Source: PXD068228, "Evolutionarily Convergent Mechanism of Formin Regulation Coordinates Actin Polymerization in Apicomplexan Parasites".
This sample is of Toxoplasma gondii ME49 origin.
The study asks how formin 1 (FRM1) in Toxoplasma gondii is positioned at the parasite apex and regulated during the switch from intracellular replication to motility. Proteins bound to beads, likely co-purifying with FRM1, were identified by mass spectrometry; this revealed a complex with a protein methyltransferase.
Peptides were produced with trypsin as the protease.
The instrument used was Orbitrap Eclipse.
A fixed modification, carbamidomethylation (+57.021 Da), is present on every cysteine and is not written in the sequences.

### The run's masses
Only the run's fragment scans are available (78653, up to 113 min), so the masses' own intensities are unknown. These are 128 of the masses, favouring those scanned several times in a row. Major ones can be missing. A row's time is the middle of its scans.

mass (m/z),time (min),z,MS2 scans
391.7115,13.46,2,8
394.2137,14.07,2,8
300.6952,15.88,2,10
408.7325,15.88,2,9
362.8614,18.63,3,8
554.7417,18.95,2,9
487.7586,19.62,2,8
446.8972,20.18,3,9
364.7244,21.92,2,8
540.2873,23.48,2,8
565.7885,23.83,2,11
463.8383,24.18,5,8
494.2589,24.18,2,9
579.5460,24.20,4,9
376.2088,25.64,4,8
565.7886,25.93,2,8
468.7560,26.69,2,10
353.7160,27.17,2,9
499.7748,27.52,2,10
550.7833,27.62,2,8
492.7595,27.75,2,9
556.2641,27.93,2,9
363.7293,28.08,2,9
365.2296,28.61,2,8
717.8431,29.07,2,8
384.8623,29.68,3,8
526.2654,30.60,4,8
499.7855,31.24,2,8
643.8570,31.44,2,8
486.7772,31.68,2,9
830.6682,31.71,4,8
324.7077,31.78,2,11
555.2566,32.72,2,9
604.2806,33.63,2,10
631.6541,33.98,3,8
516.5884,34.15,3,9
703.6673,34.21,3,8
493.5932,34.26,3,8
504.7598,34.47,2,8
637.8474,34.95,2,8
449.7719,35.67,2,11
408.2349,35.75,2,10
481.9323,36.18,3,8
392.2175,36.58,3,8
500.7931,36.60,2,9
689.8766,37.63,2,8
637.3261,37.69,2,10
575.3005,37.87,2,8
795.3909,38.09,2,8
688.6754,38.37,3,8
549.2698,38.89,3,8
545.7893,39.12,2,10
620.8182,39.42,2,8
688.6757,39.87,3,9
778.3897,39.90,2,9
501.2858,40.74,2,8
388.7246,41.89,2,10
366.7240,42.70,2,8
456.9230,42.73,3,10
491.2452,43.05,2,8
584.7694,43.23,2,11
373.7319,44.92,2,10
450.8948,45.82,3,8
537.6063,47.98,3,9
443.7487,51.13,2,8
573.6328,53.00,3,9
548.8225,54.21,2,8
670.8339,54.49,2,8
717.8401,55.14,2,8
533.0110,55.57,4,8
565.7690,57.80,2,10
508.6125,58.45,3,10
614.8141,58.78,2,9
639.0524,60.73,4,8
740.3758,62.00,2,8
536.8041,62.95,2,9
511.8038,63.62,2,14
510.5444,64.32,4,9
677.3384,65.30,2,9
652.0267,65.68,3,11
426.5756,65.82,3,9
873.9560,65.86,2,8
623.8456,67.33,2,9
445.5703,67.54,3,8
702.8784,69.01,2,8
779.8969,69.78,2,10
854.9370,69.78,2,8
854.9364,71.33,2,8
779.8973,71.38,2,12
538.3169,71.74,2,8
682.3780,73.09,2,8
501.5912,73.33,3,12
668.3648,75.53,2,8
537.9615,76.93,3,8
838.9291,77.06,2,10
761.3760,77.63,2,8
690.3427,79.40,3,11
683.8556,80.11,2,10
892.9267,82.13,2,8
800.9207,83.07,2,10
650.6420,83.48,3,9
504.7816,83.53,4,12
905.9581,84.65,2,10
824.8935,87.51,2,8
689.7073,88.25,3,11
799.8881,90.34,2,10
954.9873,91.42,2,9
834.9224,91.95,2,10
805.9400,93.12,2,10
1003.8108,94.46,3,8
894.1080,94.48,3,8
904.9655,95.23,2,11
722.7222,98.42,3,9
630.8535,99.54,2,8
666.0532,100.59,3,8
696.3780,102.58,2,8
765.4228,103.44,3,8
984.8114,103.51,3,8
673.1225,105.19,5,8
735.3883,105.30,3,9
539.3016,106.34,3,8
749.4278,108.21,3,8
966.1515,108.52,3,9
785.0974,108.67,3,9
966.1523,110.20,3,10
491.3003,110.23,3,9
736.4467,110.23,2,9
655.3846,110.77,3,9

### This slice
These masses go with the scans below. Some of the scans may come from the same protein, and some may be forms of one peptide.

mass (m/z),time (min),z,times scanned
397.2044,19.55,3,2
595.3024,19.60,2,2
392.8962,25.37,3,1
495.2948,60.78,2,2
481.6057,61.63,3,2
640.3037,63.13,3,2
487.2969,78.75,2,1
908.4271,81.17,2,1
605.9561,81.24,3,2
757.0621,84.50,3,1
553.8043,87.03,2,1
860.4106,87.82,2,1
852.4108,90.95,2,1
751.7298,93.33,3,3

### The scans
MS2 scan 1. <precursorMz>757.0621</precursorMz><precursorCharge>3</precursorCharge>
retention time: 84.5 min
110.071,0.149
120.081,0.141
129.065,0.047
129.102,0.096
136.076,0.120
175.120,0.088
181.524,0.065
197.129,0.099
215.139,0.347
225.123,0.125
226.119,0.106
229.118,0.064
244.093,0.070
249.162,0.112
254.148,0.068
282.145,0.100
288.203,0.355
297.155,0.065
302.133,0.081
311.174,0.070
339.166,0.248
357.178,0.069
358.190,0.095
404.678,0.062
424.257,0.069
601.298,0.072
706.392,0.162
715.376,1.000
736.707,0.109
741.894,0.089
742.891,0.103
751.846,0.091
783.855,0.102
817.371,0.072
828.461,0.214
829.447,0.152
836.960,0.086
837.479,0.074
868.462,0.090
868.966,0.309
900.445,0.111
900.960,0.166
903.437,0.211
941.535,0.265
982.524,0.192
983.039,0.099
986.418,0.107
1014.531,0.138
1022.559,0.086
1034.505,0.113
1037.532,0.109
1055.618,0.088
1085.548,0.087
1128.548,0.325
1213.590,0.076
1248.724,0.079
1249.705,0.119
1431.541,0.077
Best hit: ELGGLGM(+15.99)LSM(+15.99)GHILIPQSDLR
How sure: 0.90
Peak labels:
175.120 → y1
288.203 → y2
715.376 → y6
358.190 → y6++
828.461 → y7
941.535 → y8
741.894 → y13++
357.178 → b4
601.298 → y5-NH3
225.123 → b2-H2O
282.145 → b3-H2O
339.166 → b4-H2O
215.139 → a2
226.119 → int PQ
229.118 → int DL
110.071 → imm H

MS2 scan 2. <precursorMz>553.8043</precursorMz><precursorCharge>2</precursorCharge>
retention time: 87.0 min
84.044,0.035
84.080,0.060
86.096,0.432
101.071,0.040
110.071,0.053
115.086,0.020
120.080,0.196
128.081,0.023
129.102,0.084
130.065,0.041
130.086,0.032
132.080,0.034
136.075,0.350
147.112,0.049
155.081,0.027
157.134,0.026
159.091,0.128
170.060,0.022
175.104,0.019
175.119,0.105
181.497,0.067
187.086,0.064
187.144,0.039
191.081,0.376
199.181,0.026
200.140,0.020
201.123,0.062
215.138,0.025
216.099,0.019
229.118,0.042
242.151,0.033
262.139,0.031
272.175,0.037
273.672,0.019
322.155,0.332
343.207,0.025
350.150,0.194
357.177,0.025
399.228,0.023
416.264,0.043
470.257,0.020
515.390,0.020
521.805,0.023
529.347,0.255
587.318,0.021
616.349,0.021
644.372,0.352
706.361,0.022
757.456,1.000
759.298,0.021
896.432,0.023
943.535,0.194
Best hit: YWLDIQLR
How sure: 0.99
Peak labels:
175.119 → y1
416.264 → y3
529.347 → y4
644.372 → y5
757.456 → y6
943.535 → y7
350.150 → b2
322.155 → a2
201.123 → int LD-CO
229.118 → int LD
242.151 → int IQ
357.177 → int DIQ
470.257 → int LDIQ
84.044 → imm Q-NH3
86.096 → imm L/I
101.071 → imm Q
136.075 → imm Y
159.091 → imm W

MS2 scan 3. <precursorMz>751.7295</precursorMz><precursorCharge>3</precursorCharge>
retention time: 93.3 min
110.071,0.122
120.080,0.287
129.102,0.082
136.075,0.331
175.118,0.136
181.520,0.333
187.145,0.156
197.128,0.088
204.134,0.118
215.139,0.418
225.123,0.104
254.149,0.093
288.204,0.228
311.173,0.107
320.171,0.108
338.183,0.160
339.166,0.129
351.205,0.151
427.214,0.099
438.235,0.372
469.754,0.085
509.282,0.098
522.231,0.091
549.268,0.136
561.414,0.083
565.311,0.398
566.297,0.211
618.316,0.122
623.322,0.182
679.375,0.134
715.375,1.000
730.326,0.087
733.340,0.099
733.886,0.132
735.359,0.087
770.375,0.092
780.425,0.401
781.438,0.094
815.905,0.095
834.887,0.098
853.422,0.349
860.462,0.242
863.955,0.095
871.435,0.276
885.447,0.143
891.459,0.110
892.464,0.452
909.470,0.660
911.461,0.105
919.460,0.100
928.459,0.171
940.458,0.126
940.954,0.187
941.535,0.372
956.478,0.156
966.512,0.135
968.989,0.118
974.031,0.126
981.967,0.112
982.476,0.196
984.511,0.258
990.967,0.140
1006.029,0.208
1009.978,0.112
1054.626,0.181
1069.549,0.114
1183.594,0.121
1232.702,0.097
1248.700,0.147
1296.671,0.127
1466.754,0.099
Against scan 1, this peptide measures about 16.00 Da lighter. The peaks in common include scan 1's y1, y2, y6 and y8. Shifted by that mass, divided by the ion's charge: that scan's y13++ to 733.886.
Best hit: ELGGLGM(+15.99)LSMGHILIPQSDLR
How sure: 0.95
Peak labels:
175.118 → y1
288.204 → y2
618.316 → y5
715.375 → y6
941.535 → y8
1054.626 → y9
1248.700 → y11
1466.754 → y13
733.886 → y13++
863.955 → y15++
892.464 → y16++
1006.029 → y19++
781.438 → y14-H2O++
860.462 → y16-CH4SO++
968.989 → y18-NH3++
974.031 → y19-CH4SO++
225.123 → b2-H2O
339.166 → b4-H2O
509.282 → b6-H2O
215.139 → a2
110.071 → imm H

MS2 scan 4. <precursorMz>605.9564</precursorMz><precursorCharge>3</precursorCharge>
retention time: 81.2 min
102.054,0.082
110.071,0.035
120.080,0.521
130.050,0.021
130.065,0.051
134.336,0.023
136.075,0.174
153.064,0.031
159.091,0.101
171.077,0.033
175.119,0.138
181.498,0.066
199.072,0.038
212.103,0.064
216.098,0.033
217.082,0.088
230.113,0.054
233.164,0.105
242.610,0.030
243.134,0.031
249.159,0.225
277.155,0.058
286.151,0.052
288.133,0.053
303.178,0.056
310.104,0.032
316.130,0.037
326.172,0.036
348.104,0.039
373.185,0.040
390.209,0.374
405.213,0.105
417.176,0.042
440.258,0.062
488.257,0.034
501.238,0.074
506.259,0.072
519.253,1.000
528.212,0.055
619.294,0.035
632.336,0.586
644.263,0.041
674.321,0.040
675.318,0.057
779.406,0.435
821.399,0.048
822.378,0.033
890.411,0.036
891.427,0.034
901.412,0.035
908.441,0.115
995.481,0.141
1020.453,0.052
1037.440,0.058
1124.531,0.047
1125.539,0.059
Best hit: YIQTWESEFIESQR
How sure: 0.99
Peak labels:
175.119 → y1
303.178 → y2
390.209 → y3
519.253 → y4
632.336 → y5
779.406 → y6
908.441 → y7
995.481 → y8
1124.531 → y9
277.155 → b2
405.213 → b3
506.259 → b4
286.151 → y2-NH3
373.185 → y3-NH3
501.238 → y4-H2O
891.427 → y7-NH3
488.257 → b4-H2O
674.321 → b5-H2O
675.318 → b5-NH3
890.411 → b7-H2O
249.159 → a2
199.072 → int ES-H2O
212.103 → int QT-H2O
216.098 → int SQ
217.082 → int ES
230.113 → int QT
243.134 → int IE
288.133 → int TW
316.130 → int WE
417.176 → int TWE
102.054 → imm E
120.080 → imm F
136.075 → imm Y
159.091 → imm W
1125.539 → y9 iso1

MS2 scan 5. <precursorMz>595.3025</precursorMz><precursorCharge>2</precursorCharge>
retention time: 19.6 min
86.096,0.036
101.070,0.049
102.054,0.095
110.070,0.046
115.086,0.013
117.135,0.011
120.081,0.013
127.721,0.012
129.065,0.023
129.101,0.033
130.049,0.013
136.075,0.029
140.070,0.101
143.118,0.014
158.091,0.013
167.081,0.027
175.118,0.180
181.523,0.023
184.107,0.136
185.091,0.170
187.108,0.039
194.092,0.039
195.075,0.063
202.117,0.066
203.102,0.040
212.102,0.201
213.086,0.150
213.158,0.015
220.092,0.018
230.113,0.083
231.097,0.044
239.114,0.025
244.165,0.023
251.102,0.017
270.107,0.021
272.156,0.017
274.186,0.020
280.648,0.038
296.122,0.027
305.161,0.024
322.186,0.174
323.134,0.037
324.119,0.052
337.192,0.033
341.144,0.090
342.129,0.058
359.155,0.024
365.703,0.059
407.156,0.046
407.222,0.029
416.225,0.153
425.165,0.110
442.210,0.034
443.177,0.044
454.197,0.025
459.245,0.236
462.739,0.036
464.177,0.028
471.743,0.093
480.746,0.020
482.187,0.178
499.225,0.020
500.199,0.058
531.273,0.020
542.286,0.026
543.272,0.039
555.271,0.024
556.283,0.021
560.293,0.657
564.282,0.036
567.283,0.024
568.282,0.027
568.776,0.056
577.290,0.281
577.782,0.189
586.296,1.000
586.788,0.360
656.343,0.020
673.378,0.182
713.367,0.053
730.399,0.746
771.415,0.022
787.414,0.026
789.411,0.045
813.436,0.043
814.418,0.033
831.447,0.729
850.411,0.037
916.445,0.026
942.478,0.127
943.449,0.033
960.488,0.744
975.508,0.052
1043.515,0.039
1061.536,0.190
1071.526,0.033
Best hit: QTETGITHFR
How sure: 0.99
Peak labels:
175.118 → y1
322.186 → y2
459.245 → y3
560.293 → y4
673.378 → y5
337.192 → y5++
730.399 → y6
365.703 → y6++
831.447 → y7
416.225 → y7++
960.488 → y8
480.746 → y8++
1061.536 → y9
531.273 → y9++
230.113 → b2
359.155 → b3
158.091 → y1-NH3
305.161 → y2-NH3
542.286 → y4-H2O
543.272 → y4-NH3
713.367 → y6-NH3
813.436 → y7-H2O
814.418 → y7-NH3
407.222 → y7-H2O++
942.478 → y8-H2O
471.743 → y8-H2O++
212.102 → b2-H2O
213.086 → b2-NH3
341.144 → b3-H2O
342.129 → b3-NH3
443.177 → b4-NH3
500.199 → b5-NH3
850.411 → b8-H2O
101.070 → a1
202.117 → a2
586.296 → p-H2O++
586.788 → p-NH3++
203.102 → int TE-CO
231.097 → int TE
239.114 → int TH
86.096 → imm L/I
102.054 → imm E
110.070 → imm H
120.081 → imm F

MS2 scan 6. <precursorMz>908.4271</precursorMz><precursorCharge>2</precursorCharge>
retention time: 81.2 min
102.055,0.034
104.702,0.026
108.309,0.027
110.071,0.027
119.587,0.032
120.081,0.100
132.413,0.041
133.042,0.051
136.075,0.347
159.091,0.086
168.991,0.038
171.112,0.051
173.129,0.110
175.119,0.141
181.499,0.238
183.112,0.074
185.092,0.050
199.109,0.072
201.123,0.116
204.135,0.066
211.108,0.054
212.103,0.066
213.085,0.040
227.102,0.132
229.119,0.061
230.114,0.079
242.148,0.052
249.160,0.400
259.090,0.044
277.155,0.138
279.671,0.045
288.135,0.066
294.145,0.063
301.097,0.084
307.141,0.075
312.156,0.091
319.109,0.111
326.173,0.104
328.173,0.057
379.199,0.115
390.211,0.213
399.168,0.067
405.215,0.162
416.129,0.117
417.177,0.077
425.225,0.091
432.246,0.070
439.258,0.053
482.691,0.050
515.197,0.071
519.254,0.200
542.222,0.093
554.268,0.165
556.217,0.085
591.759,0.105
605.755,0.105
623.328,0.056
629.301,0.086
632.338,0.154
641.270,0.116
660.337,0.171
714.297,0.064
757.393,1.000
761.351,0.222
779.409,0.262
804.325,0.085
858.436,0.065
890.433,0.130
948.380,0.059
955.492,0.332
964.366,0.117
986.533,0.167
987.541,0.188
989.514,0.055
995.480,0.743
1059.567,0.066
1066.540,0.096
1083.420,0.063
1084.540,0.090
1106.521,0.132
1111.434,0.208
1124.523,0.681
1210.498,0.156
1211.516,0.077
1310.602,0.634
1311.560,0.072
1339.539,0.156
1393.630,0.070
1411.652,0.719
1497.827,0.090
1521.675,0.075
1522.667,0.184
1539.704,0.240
The same neutral mass as scan 4, in a different charge state and at about the same time. Shared peaks include that scan's b3, y1, y3, y4, y5, y6, y8 and y9.
Best hit: YIQTWESEFIESQR
How sure: 0.90
Peak labels:
175.119 → y1
390.211 → y3
519.254 → y4
632.338 → y5
779.409 → y6
995.480 → y8
1124.523 → y9
1310.602 → y10
1411.652 → y11
1539.704 → y12
277.155 → b2
405.215 → b3
890.433 → y7-H2O
1106.521 → y9-H2O
1393.630 → y11-H2O
761.351 → y12-H2O++
249.160 → a2
212.103 → int QT-H2O
230.114 → int QT
242.148 → int IQ
288.135 → int TW
399.168 → int TWE-H2O
417.177 → int TWE
102.055 → imm E
120.081 → imm F
136.075 → imm Y
159.091 → imm W
Likely interfering peptide: YPNHEYCFVEVTVEPTPPMVEGK/3 at m/z 908.09, with y2 204.135, y4 432.246, b5 641.270, y6 660.337, y7 757.393, y8 858.436, y9 955.492, b7 964.366, y10 1084.540, b8 1111.434, b9 1210.498, b10 1339.539

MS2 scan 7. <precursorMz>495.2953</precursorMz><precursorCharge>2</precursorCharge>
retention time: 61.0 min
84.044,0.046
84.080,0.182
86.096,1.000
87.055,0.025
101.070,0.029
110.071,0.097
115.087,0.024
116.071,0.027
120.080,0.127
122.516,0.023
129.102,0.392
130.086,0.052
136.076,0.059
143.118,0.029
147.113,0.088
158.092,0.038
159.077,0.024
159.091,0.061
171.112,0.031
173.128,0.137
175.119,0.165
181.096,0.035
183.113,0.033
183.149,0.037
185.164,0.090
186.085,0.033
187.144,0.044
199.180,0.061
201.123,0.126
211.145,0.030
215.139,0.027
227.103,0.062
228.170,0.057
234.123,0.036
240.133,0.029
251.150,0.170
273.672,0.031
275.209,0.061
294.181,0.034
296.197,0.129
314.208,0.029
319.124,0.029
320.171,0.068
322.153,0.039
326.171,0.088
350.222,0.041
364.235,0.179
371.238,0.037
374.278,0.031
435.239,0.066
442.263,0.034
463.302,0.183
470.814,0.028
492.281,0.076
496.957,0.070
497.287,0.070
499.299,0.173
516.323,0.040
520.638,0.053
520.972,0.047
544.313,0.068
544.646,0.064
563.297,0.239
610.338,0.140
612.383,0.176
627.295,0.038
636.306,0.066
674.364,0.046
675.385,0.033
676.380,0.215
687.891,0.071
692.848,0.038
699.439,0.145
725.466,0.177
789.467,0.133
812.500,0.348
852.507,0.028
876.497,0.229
Best hit: ISLIQIM(+15.99)R
How sure: 0.99
Peak labels:
175.119 → y1
322.153 → y2
435.239 → y3
563.297 → y4
676.380 → y5
789.467 → y6
876.497 → y7
201.123 → b2
314.208 → b3
158.092 → y1-NH3
371.238 → y3-CH4SO
499.299 → y4-CH4SO
612.383 → y5-CH4SO
725.466 → y6-CH4SO
812.500 → y7-CH4SO
183.113 → b2-H2O
296.197 → b3-H2O
173.128 → a2
442.263 → int SLIQ
84.044 → imm Q-NH3
86.096 → imm L/I
101.070 → imm Q

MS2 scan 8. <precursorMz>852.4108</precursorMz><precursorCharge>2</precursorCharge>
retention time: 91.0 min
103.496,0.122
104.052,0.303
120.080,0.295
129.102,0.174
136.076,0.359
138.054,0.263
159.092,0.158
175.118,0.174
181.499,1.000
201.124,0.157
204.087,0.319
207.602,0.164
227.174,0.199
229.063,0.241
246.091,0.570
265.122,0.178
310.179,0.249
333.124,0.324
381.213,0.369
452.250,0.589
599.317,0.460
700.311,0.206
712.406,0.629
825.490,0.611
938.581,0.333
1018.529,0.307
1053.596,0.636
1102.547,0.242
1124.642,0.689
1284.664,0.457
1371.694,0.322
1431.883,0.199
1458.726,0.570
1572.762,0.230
Best hit: MNSSCADILLFAAYK
How sure: 0.99
Peak labels:
310.179 → y2
381.213 → y3
452.250 → y4
599.317 → y5
712.406 → y6
825.490 → y7
938.581 → y8
1053.596 → y9
1124.642 → y10
1284.664 → y11
1371.694 → y12
1458.726 → y13
1572.762 → y14
246.091 → b2
333.124 → b3
129.102 → y1-H2O
229.063 → b2-NH3
227.174 → int IL
104.052 → imm M
120.080 → imm F
136.076 → imm Y

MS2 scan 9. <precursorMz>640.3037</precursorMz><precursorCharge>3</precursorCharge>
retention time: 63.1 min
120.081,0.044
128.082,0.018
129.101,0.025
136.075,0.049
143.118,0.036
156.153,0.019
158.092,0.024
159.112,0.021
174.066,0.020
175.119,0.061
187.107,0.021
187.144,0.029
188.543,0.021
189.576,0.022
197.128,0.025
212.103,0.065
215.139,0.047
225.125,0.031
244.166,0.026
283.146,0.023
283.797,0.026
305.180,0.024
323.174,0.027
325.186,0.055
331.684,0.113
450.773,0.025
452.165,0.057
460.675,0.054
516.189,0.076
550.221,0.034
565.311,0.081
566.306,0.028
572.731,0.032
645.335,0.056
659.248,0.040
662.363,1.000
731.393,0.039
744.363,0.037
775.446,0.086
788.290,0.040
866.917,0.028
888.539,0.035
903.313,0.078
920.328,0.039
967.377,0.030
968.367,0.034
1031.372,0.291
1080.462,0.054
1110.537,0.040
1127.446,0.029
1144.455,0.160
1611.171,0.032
Best hit: SGM(+15.99)THEEDQLIPNLYR
How sure: 0.99
Peak labels:
175.119 → y1
565.311 → y4
662.363 → y5
331.684 → y5++
775.446 → y6
888.539 → y7
566.306 → y9++
659.248 → b6
788.290 → b7
903.313 → b8
452.165 → b8++
1031.372 → b9
516.189 → b9++
1144.455 → b10
572.731 → b10++
158.092 → y1-NH3
645.335 → y5-NH3
323.174 → y5-NH3++
967.377 → b9-CH4SO
1080.462 → b10-CH4SO
212.103 → int PN
325.186 → int IPN
136.075 → imm Y

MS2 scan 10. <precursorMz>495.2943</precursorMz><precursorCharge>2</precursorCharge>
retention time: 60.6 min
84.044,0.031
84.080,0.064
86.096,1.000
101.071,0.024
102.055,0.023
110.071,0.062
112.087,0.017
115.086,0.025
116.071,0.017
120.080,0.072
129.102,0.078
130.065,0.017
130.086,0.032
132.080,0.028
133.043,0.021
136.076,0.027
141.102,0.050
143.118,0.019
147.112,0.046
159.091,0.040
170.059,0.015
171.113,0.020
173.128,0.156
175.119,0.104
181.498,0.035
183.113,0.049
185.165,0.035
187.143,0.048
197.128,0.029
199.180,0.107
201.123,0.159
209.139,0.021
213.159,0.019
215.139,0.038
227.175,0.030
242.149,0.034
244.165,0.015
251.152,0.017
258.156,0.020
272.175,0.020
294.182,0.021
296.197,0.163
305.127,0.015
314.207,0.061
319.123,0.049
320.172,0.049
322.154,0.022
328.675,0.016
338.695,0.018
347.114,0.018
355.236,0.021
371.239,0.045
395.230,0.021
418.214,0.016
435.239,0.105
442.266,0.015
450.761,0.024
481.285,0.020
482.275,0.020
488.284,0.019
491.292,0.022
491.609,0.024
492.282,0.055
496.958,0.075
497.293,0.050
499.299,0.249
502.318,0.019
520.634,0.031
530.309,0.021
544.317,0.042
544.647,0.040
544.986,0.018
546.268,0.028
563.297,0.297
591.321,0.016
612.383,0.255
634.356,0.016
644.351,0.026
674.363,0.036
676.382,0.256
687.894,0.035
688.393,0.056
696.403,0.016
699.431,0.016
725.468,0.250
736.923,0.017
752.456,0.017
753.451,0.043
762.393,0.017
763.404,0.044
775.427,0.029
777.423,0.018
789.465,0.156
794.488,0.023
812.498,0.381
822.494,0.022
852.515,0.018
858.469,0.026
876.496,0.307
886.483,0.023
Same precursor as scan 7 and at about the same time. Recurring here: scan 7's b3, y1, y2, y3, y4, y5, y6 and y7.
Best hit: ISLIQIM(+15.99)R
How sure: 0.99
Peak labels:
175.119 → y1
322.154 → y2
435.239 → y3
563.297 → y4
676.382 → y5
338.695 → y5++
789.465 → y6
876.496 → y7
201.123 → b2
314.207 → b3
258.156 → y2-CH4SO
305.127 → y2-NH3
371.239 → y3-CH4SO
418.214 → y3-NH3
499.299 → y4-CH4SO
546.268 → y4-NH3
612.383 → y5-CH4SO
725.468 → y6-CH4SO
812.498 → y7-CH4SO
183.113 → b2-H2O
296.197 → b3-H2O
173.128 → a2
199.180 → int LI-CO
227.175 → int LI
242.149 → int IQ
355.236 → int LIQ
442.266 → int SLIQ
84.044 → imm Q-NH3
86.096 → imm L/I
101.071 → imm Q
112.087 → imm R-NH3

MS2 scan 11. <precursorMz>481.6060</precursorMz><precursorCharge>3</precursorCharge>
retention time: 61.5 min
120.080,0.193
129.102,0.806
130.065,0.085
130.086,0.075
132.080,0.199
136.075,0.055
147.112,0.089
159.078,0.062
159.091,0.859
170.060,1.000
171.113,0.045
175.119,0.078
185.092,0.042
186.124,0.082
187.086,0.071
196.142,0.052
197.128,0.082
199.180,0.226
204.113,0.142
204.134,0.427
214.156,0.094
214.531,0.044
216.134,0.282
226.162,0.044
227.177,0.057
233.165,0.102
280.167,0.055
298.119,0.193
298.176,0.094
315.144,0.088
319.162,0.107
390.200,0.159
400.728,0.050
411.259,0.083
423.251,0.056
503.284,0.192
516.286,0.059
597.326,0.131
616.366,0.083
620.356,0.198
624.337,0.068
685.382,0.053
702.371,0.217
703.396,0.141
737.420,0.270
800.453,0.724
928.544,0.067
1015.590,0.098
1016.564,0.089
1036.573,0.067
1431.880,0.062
Best hit: WQISKPSLLADGK
How sure: 0.99
Peak labels:
147.112 → y1
204.134 → y2
319.162 → y3
390.200 → y4
503.284 → y5
616.366 → y6
703.396 → y7
800.453 → y8
400.728 → y8++
928.544 → y9
315.144 → b2
129.102 → y1-H2O
130.086 → y1-NH3
186.124 → y2-H2O
187.086 → y4-NH3++
685.382 → y7-H2O
620.356 → y12-NH3++
298.119 → b2-NH3
1036.573 → b9-NH3
185.092 → int PS
199.180 → int LL-CO
216.134 → int SK
227.177 → int LL
280.167 → int PSL-H2O
298.176 → int PSL
411.259 → int PSLL
597.326 → int PSLLAD
159.091 → imm W

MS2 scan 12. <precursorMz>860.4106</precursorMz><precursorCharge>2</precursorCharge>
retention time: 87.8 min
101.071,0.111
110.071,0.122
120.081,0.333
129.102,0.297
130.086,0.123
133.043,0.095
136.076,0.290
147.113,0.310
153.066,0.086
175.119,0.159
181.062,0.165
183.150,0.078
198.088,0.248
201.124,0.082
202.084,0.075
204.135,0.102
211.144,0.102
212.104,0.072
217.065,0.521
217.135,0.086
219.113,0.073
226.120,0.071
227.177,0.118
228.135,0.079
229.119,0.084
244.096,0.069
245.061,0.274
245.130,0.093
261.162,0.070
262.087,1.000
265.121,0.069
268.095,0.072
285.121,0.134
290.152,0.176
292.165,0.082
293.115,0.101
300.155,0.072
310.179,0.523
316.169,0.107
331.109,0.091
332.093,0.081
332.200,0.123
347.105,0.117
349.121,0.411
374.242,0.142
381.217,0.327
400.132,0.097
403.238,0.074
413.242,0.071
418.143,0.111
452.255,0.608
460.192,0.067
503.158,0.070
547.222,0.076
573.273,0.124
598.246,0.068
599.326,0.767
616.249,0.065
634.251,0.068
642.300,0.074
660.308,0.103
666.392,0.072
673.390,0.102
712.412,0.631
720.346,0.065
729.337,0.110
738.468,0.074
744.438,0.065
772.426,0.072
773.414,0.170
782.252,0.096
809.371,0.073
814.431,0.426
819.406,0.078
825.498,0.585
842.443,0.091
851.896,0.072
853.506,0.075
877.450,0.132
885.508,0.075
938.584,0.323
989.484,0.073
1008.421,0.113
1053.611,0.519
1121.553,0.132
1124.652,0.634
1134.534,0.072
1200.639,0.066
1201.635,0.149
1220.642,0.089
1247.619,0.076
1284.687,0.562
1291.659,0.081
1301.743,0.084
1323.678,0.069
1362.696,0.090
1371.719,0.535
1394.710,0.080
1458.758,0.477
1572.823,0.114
Relative to scan 8, the neutral mass is about 16.00 Da heavier. Shared peaks include that scan's y6, y7, y8, y9, y10, y11, y12 and y13. Shifted by that mass: that scan's b2 to 262.087, b3 to 349.121.
Best hit: M(+15.99)NSSCADILLFAAYK
How sure: 0.99
Peak labels:
147.113 → y1
310.179 → y2
381.217 → y3
452.255 → y4
599.326 → y5
712.412 → y6
825.498 → y7
938.584 → y8
1053.611 → y9
1124.652 → y10
1284.687 → y11
1371.719 → y12
1458.758 → y13
262.087 → b2
349.121 → b3
782.252 → b7
1008.421 → b9
129.102 → y1-H2O
130.086 → y1-NH3
198.088 → b2-CH4SO
245.061 → b2-NH3
285.121 → b3-CH4SO
331.109 → b3-H2O
332.093 → b3-NH3
418.143 → b4-H2O
851.896 → p-NH3++
201.124 → int DI-CO
202.084 → int NS
219.113 → int FA
227.177 → int IL
229.119 → int DI
261.162 → int LF
290.152 → int FAA
332.200 → int LFA
347.105 → int CAD
403.238 → int LFAA
413.242 → int ADIL
460.192 → int CADI
120.081 → imm F
133.043 → imm C(cam)
136.076 → imm Y

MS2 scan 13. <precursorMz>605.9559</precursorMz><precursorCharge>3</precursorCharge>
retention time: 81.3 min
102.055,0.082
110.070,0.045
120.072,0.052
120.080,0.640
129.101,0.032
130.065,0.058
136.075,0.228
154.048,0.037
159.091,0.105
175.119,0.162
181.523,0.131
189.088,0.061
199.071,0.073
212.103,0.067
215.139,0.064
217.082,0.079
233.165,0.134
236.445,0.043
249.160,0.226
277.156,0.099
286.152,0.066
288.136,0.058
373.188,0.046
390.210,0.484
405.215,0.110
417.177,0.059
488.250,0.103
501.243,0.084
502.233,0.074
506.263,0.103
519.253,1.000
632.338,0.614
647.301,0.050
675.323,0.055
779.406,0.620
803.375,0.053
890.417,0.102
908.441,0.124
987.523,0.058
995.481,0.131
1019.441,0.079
The same precursor as scan 4 and at about the same time. The peaks in common include that scan's b4, y1, y3, y4, y5, y6, y7 and y8.
Best hit: YIQTWESEFIESQR
How sure: 0.99
Peak labels:
175.119 → y1
390.210 → y3
519.253 → y4
632.338 → y5
779.406 → y6
908.441 → y7
995.481 → y8
277.156 → b2
405.215 → b3
506.263 → b4
286.152 → y2-NH3
373.188 → y3-NH3
501.243 → y4-H2O
488.250 → b4-H2O
803.375 → b6-H2O
1019.441 → b8-H2O
249.160 → a2
189.088 → int ES-CO
199.071 → int ES-H2O
217.082 → int ES
288.136 → int TW
417.177 → int TWE
102.055 → imm E
120.080 → imm F
136.075 → imm Y
159.091 → imm W

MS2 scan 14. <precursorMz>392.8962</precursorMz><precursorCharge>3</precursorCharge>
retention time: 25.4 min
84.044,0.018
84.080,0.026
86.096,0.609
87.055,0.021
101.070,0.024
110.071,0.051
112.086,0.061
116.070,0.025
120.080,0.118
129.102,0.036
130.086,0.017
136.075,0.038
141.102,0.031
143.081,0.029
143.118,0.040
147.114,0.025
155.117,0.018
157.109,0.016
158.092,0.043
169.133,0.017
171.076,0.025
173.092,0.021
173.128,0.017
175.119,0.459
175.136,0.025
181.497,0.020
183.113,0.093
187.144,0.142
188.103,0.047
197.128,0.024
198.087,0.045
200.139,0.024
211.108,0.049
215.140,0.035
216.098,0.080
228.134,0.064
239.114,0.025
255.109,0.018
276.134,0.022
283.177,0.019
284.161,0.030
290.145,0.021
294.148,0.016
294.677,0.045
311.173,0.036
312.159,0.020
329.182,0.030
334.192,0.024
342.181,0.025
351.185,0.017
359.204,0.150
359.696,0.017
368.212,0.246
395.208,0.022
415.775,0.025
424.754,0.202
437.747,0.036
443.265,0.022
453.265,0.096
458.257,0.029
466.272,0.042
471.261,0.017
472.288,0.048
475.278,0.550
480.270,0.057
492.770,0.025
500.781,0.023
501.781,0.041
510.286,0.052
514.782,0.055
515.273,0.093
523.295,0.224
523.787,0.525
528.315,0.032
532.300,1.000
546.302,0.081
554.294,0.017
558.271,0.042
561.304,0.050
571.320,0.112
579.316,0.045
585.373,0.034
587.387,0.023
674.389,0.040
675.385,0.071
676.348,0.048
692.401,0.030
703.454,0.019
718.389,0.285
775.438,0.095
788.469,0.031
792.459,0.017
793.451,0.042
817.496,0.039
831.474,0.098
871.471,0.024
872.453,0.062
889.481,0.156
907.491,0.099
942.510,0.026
Best hit: INTLFQK(+42.05)DR
How sure: 0.90
Peak labels:
175.119 → y1
290.145 → y2
294.677 → y4++
368.212 → y5++
424.754 → y6++
475.278 → y7++
532.300 → y8++
228.134 → b2
329.182 → b3
501.781 → b8++
157.109 → y1-H2O
158.092 → y1-NH3
443.265 → y3-NH3
718.389 → y5-NH3
359.204 → y5-H2O++
359.696 → y5-NH3++
831.474 → y6-NH3
466.272 → y7-H2O++
523.295 → y8-H2O++
523.787 → y8-NH3++
211.108 → b2-NH3
311.173 → b3-H2O
312.159 → b3-NH3
571.320 → b5-H2O
200.139 → a2
187.144 → int TL-CO
188.103 → int NT-CO
197.128 → int TL-H2O
198.087 → int NT-H2O
215.140 → int TL
216.098 → int NT
276.134 → int FQ
561.304 → int FQK(+42.05)D
84.044 → imm Q-NH3
86.096 → imm L/I
87.055 → imm N
101.070 → imm Q
112.086 → imm R-NH3
120.080 → imm F

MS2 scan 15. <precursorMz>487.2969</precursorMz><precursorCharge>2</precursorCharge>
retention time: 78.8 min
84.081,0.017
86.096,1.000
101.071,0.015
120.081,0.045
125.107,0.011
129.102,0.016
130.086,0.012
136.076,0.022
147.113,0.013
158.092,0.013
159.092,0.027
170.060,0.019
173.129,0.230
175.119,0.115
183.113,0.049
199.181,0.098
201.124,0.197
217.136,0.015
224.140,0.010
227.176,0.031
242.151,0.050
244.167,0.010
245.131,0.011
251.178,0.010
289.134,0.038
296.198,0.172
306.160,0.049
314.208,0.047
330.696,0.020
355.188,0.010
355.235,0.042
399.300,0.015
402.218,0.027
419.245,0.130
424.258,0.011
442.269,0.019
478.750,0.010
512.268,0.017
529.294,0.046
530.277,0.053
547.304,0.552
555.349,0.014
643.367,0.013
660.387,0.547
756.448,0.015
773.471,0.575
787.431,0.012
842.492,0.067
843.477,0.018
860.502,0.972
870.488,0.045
Against scan 10, this peptide measures about 15.99 Da lighter. Recurring here: scan 10's b2, b3 and y1. Moved by the same mass, divided by the ion's charge: that scan's y2 to 306.160, y3 to 419.245, y4 to 547.304, y5 to 660.387, y5++ to 330.696.
Best hit: ISLIQIMR
How sure: 0.99
Peak labels:
175.119 → y1
306.160 → y2
419.245 → y3
547.304 → y4
660.387 → y5
330.696 → y5++
773.471 → y6
860.502 → y7
201.124 → b2
314.208 → b3
555.349 → b5
158.092 → y1-NH3
289.134 → y2-NH3
402.218 → y3-NH3
529.294 → y4-H2O
530.277 → y4-NH3
643.367 → y5-NH3
756.448 → y6-NH3
842.492 → y7-H2O
843.477 → y7-NH3
183.113 → b2-H2O
296.198 → b3-H2O
173.129 → a2
199.181 → int LI-CO
217.136 → int IM-CO
227.176 → int LI
242.151 → int IQ
245.131 → int IM
355.235 → int LIQ
442.269 → int SLIQ
86.096 → imm L/I
101.071 → imm Q

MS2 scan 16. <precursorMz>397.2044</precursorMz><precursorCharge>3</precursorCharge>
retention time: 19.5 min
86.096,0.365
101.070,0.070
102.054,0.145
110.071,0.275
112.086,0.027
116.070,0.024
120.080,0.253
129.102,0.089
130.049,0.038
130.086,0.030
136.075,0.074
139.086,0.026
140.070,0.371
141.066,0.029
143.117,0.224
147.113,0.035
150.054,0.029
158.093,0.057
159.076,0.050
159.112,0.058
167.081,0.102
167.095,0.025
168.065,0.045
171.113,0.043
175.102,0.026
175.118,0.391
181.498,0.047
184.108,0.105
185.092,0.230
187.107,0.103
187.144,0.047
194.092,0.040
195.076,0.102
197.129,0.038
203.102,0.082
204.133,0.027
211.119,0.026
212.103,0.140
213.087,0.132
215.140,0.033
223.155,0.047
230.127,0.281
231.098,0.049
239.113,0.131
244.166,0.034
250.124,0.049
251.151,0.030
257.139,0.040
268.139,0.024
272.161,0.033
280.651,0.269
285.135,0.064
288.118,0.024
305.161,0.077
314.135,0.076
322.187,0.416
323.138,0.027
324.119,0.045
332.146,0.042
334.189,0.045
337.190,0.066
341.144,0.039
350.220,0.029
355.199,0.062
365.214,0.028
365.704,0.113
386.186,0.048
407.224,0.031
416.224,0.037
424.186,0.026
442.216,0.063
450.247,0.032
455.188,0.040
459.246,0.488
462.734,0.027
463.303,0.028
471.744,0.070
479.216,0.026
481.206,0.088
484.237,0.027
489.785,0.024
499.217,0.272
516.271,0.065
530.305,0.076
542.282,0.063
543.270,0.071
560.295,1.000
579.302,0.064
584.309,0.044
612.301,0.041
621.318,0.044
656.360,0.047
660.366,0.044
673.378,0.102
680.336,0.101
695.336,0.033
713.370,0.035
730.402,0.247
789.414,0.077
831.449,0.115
The same neutral mass as scan 5, in a different charge state and at about the same time. The peaks in common include scan 5's y3, y4, y5, y5++, y6, y6++, y7 and y7++.
Best hit: QTETGITHFR
How sure: 0.99
Peak labels:
175.118 → y1
322.187 → y2
459.246 → y3
230.127 → y3++
560.295 → y4
280.651 → y4++
673.378 → y5
337.190 → y5++
730.402 → y6
365.704 → y6++
831.449 → y7
416.224 → y7++
158.093 → y1-NH3
305.161 → y2-NH3
442.216 → y3-NH3
542.282 → y4-H2O
543.270 → y4-NH3
713.370 → y6-NH3
407.224 → y7-H2O++
471.744 → y8-H2O++
212.103 → b2-H2O
213.087 → b2-NH3
341.144 → b3-H2O
499.217 → b5-H2O
612.301 → b6-H2O
101.070 → a1
141.066 → int TG-H2O
143.117 → int GI-CO
159.076 → int TG
171.113 → int GI
187.144 → int IT-CO
197.129 → int IT-H2O
203.102 → int TE-CO
211.119 → int TH-CO
215.140 → int IT
231.098 → int TE
239.113 → int TH
257.139 → int HF-CO
272.161 → int TGI
285.135 → int HF
288.118 → int ETG
314.135 → int TET-H2O
332.146 → int TET
86.096 → imm L/I
102.054 → imm E
110.071 → imm H
112.086 → imm R-NH3
120.080 → imm F

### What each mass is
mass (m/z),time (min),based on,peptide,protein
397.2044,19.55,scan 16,QTETGITHFR,PRP8
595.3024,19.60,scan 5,QTETGITHFR,PRP8
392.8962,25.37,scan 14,INTLFQK(+42.05)DR,PRP8
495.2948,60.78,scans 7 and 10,ISLIQIM(+15.99)R,PRP8
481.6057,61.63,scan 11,WQISKPSLLADGK,PRP8
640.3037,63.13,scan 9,SGM(+15.99)THEEDQLIPNLYR,PRP8
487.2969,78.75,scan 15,ISLIQIMR,PRP8
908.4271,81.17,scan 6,YIQTWESEFIESQR,PRP8
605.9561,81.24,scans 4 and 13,YIQTWESEFIESQR,PRP8
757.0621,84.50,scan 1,ELGGLGM(+15.99)LSM(+15.99)GHILIPQSDLR,PRP8
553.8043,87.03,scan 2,YWLDIQLR,PRP8
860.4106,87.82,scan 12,M(+15.99)NSSCADILLFAAYK,PRP8
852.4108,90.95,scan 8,MNSSCADILLFAAYK,PRP8
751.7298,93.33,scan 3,ELGGLGM(+15.99)LSMGHILIPQSDLR,PRP8

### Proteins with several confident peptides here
- Scans 1, 2, 3, 4, 5, 6, 7, 8, 9, 10, 11, 12, 13, 14, 15 and 16: 9 peptides of Pre-mRNA processing splicing factor PRP8 (PRP8, A0A125YYU2). These scans cover residues 1523-1543, 1547-1586, 1621-1629, 1773-1780, 1824-1851 and 1862-1869 of its 2538 residues.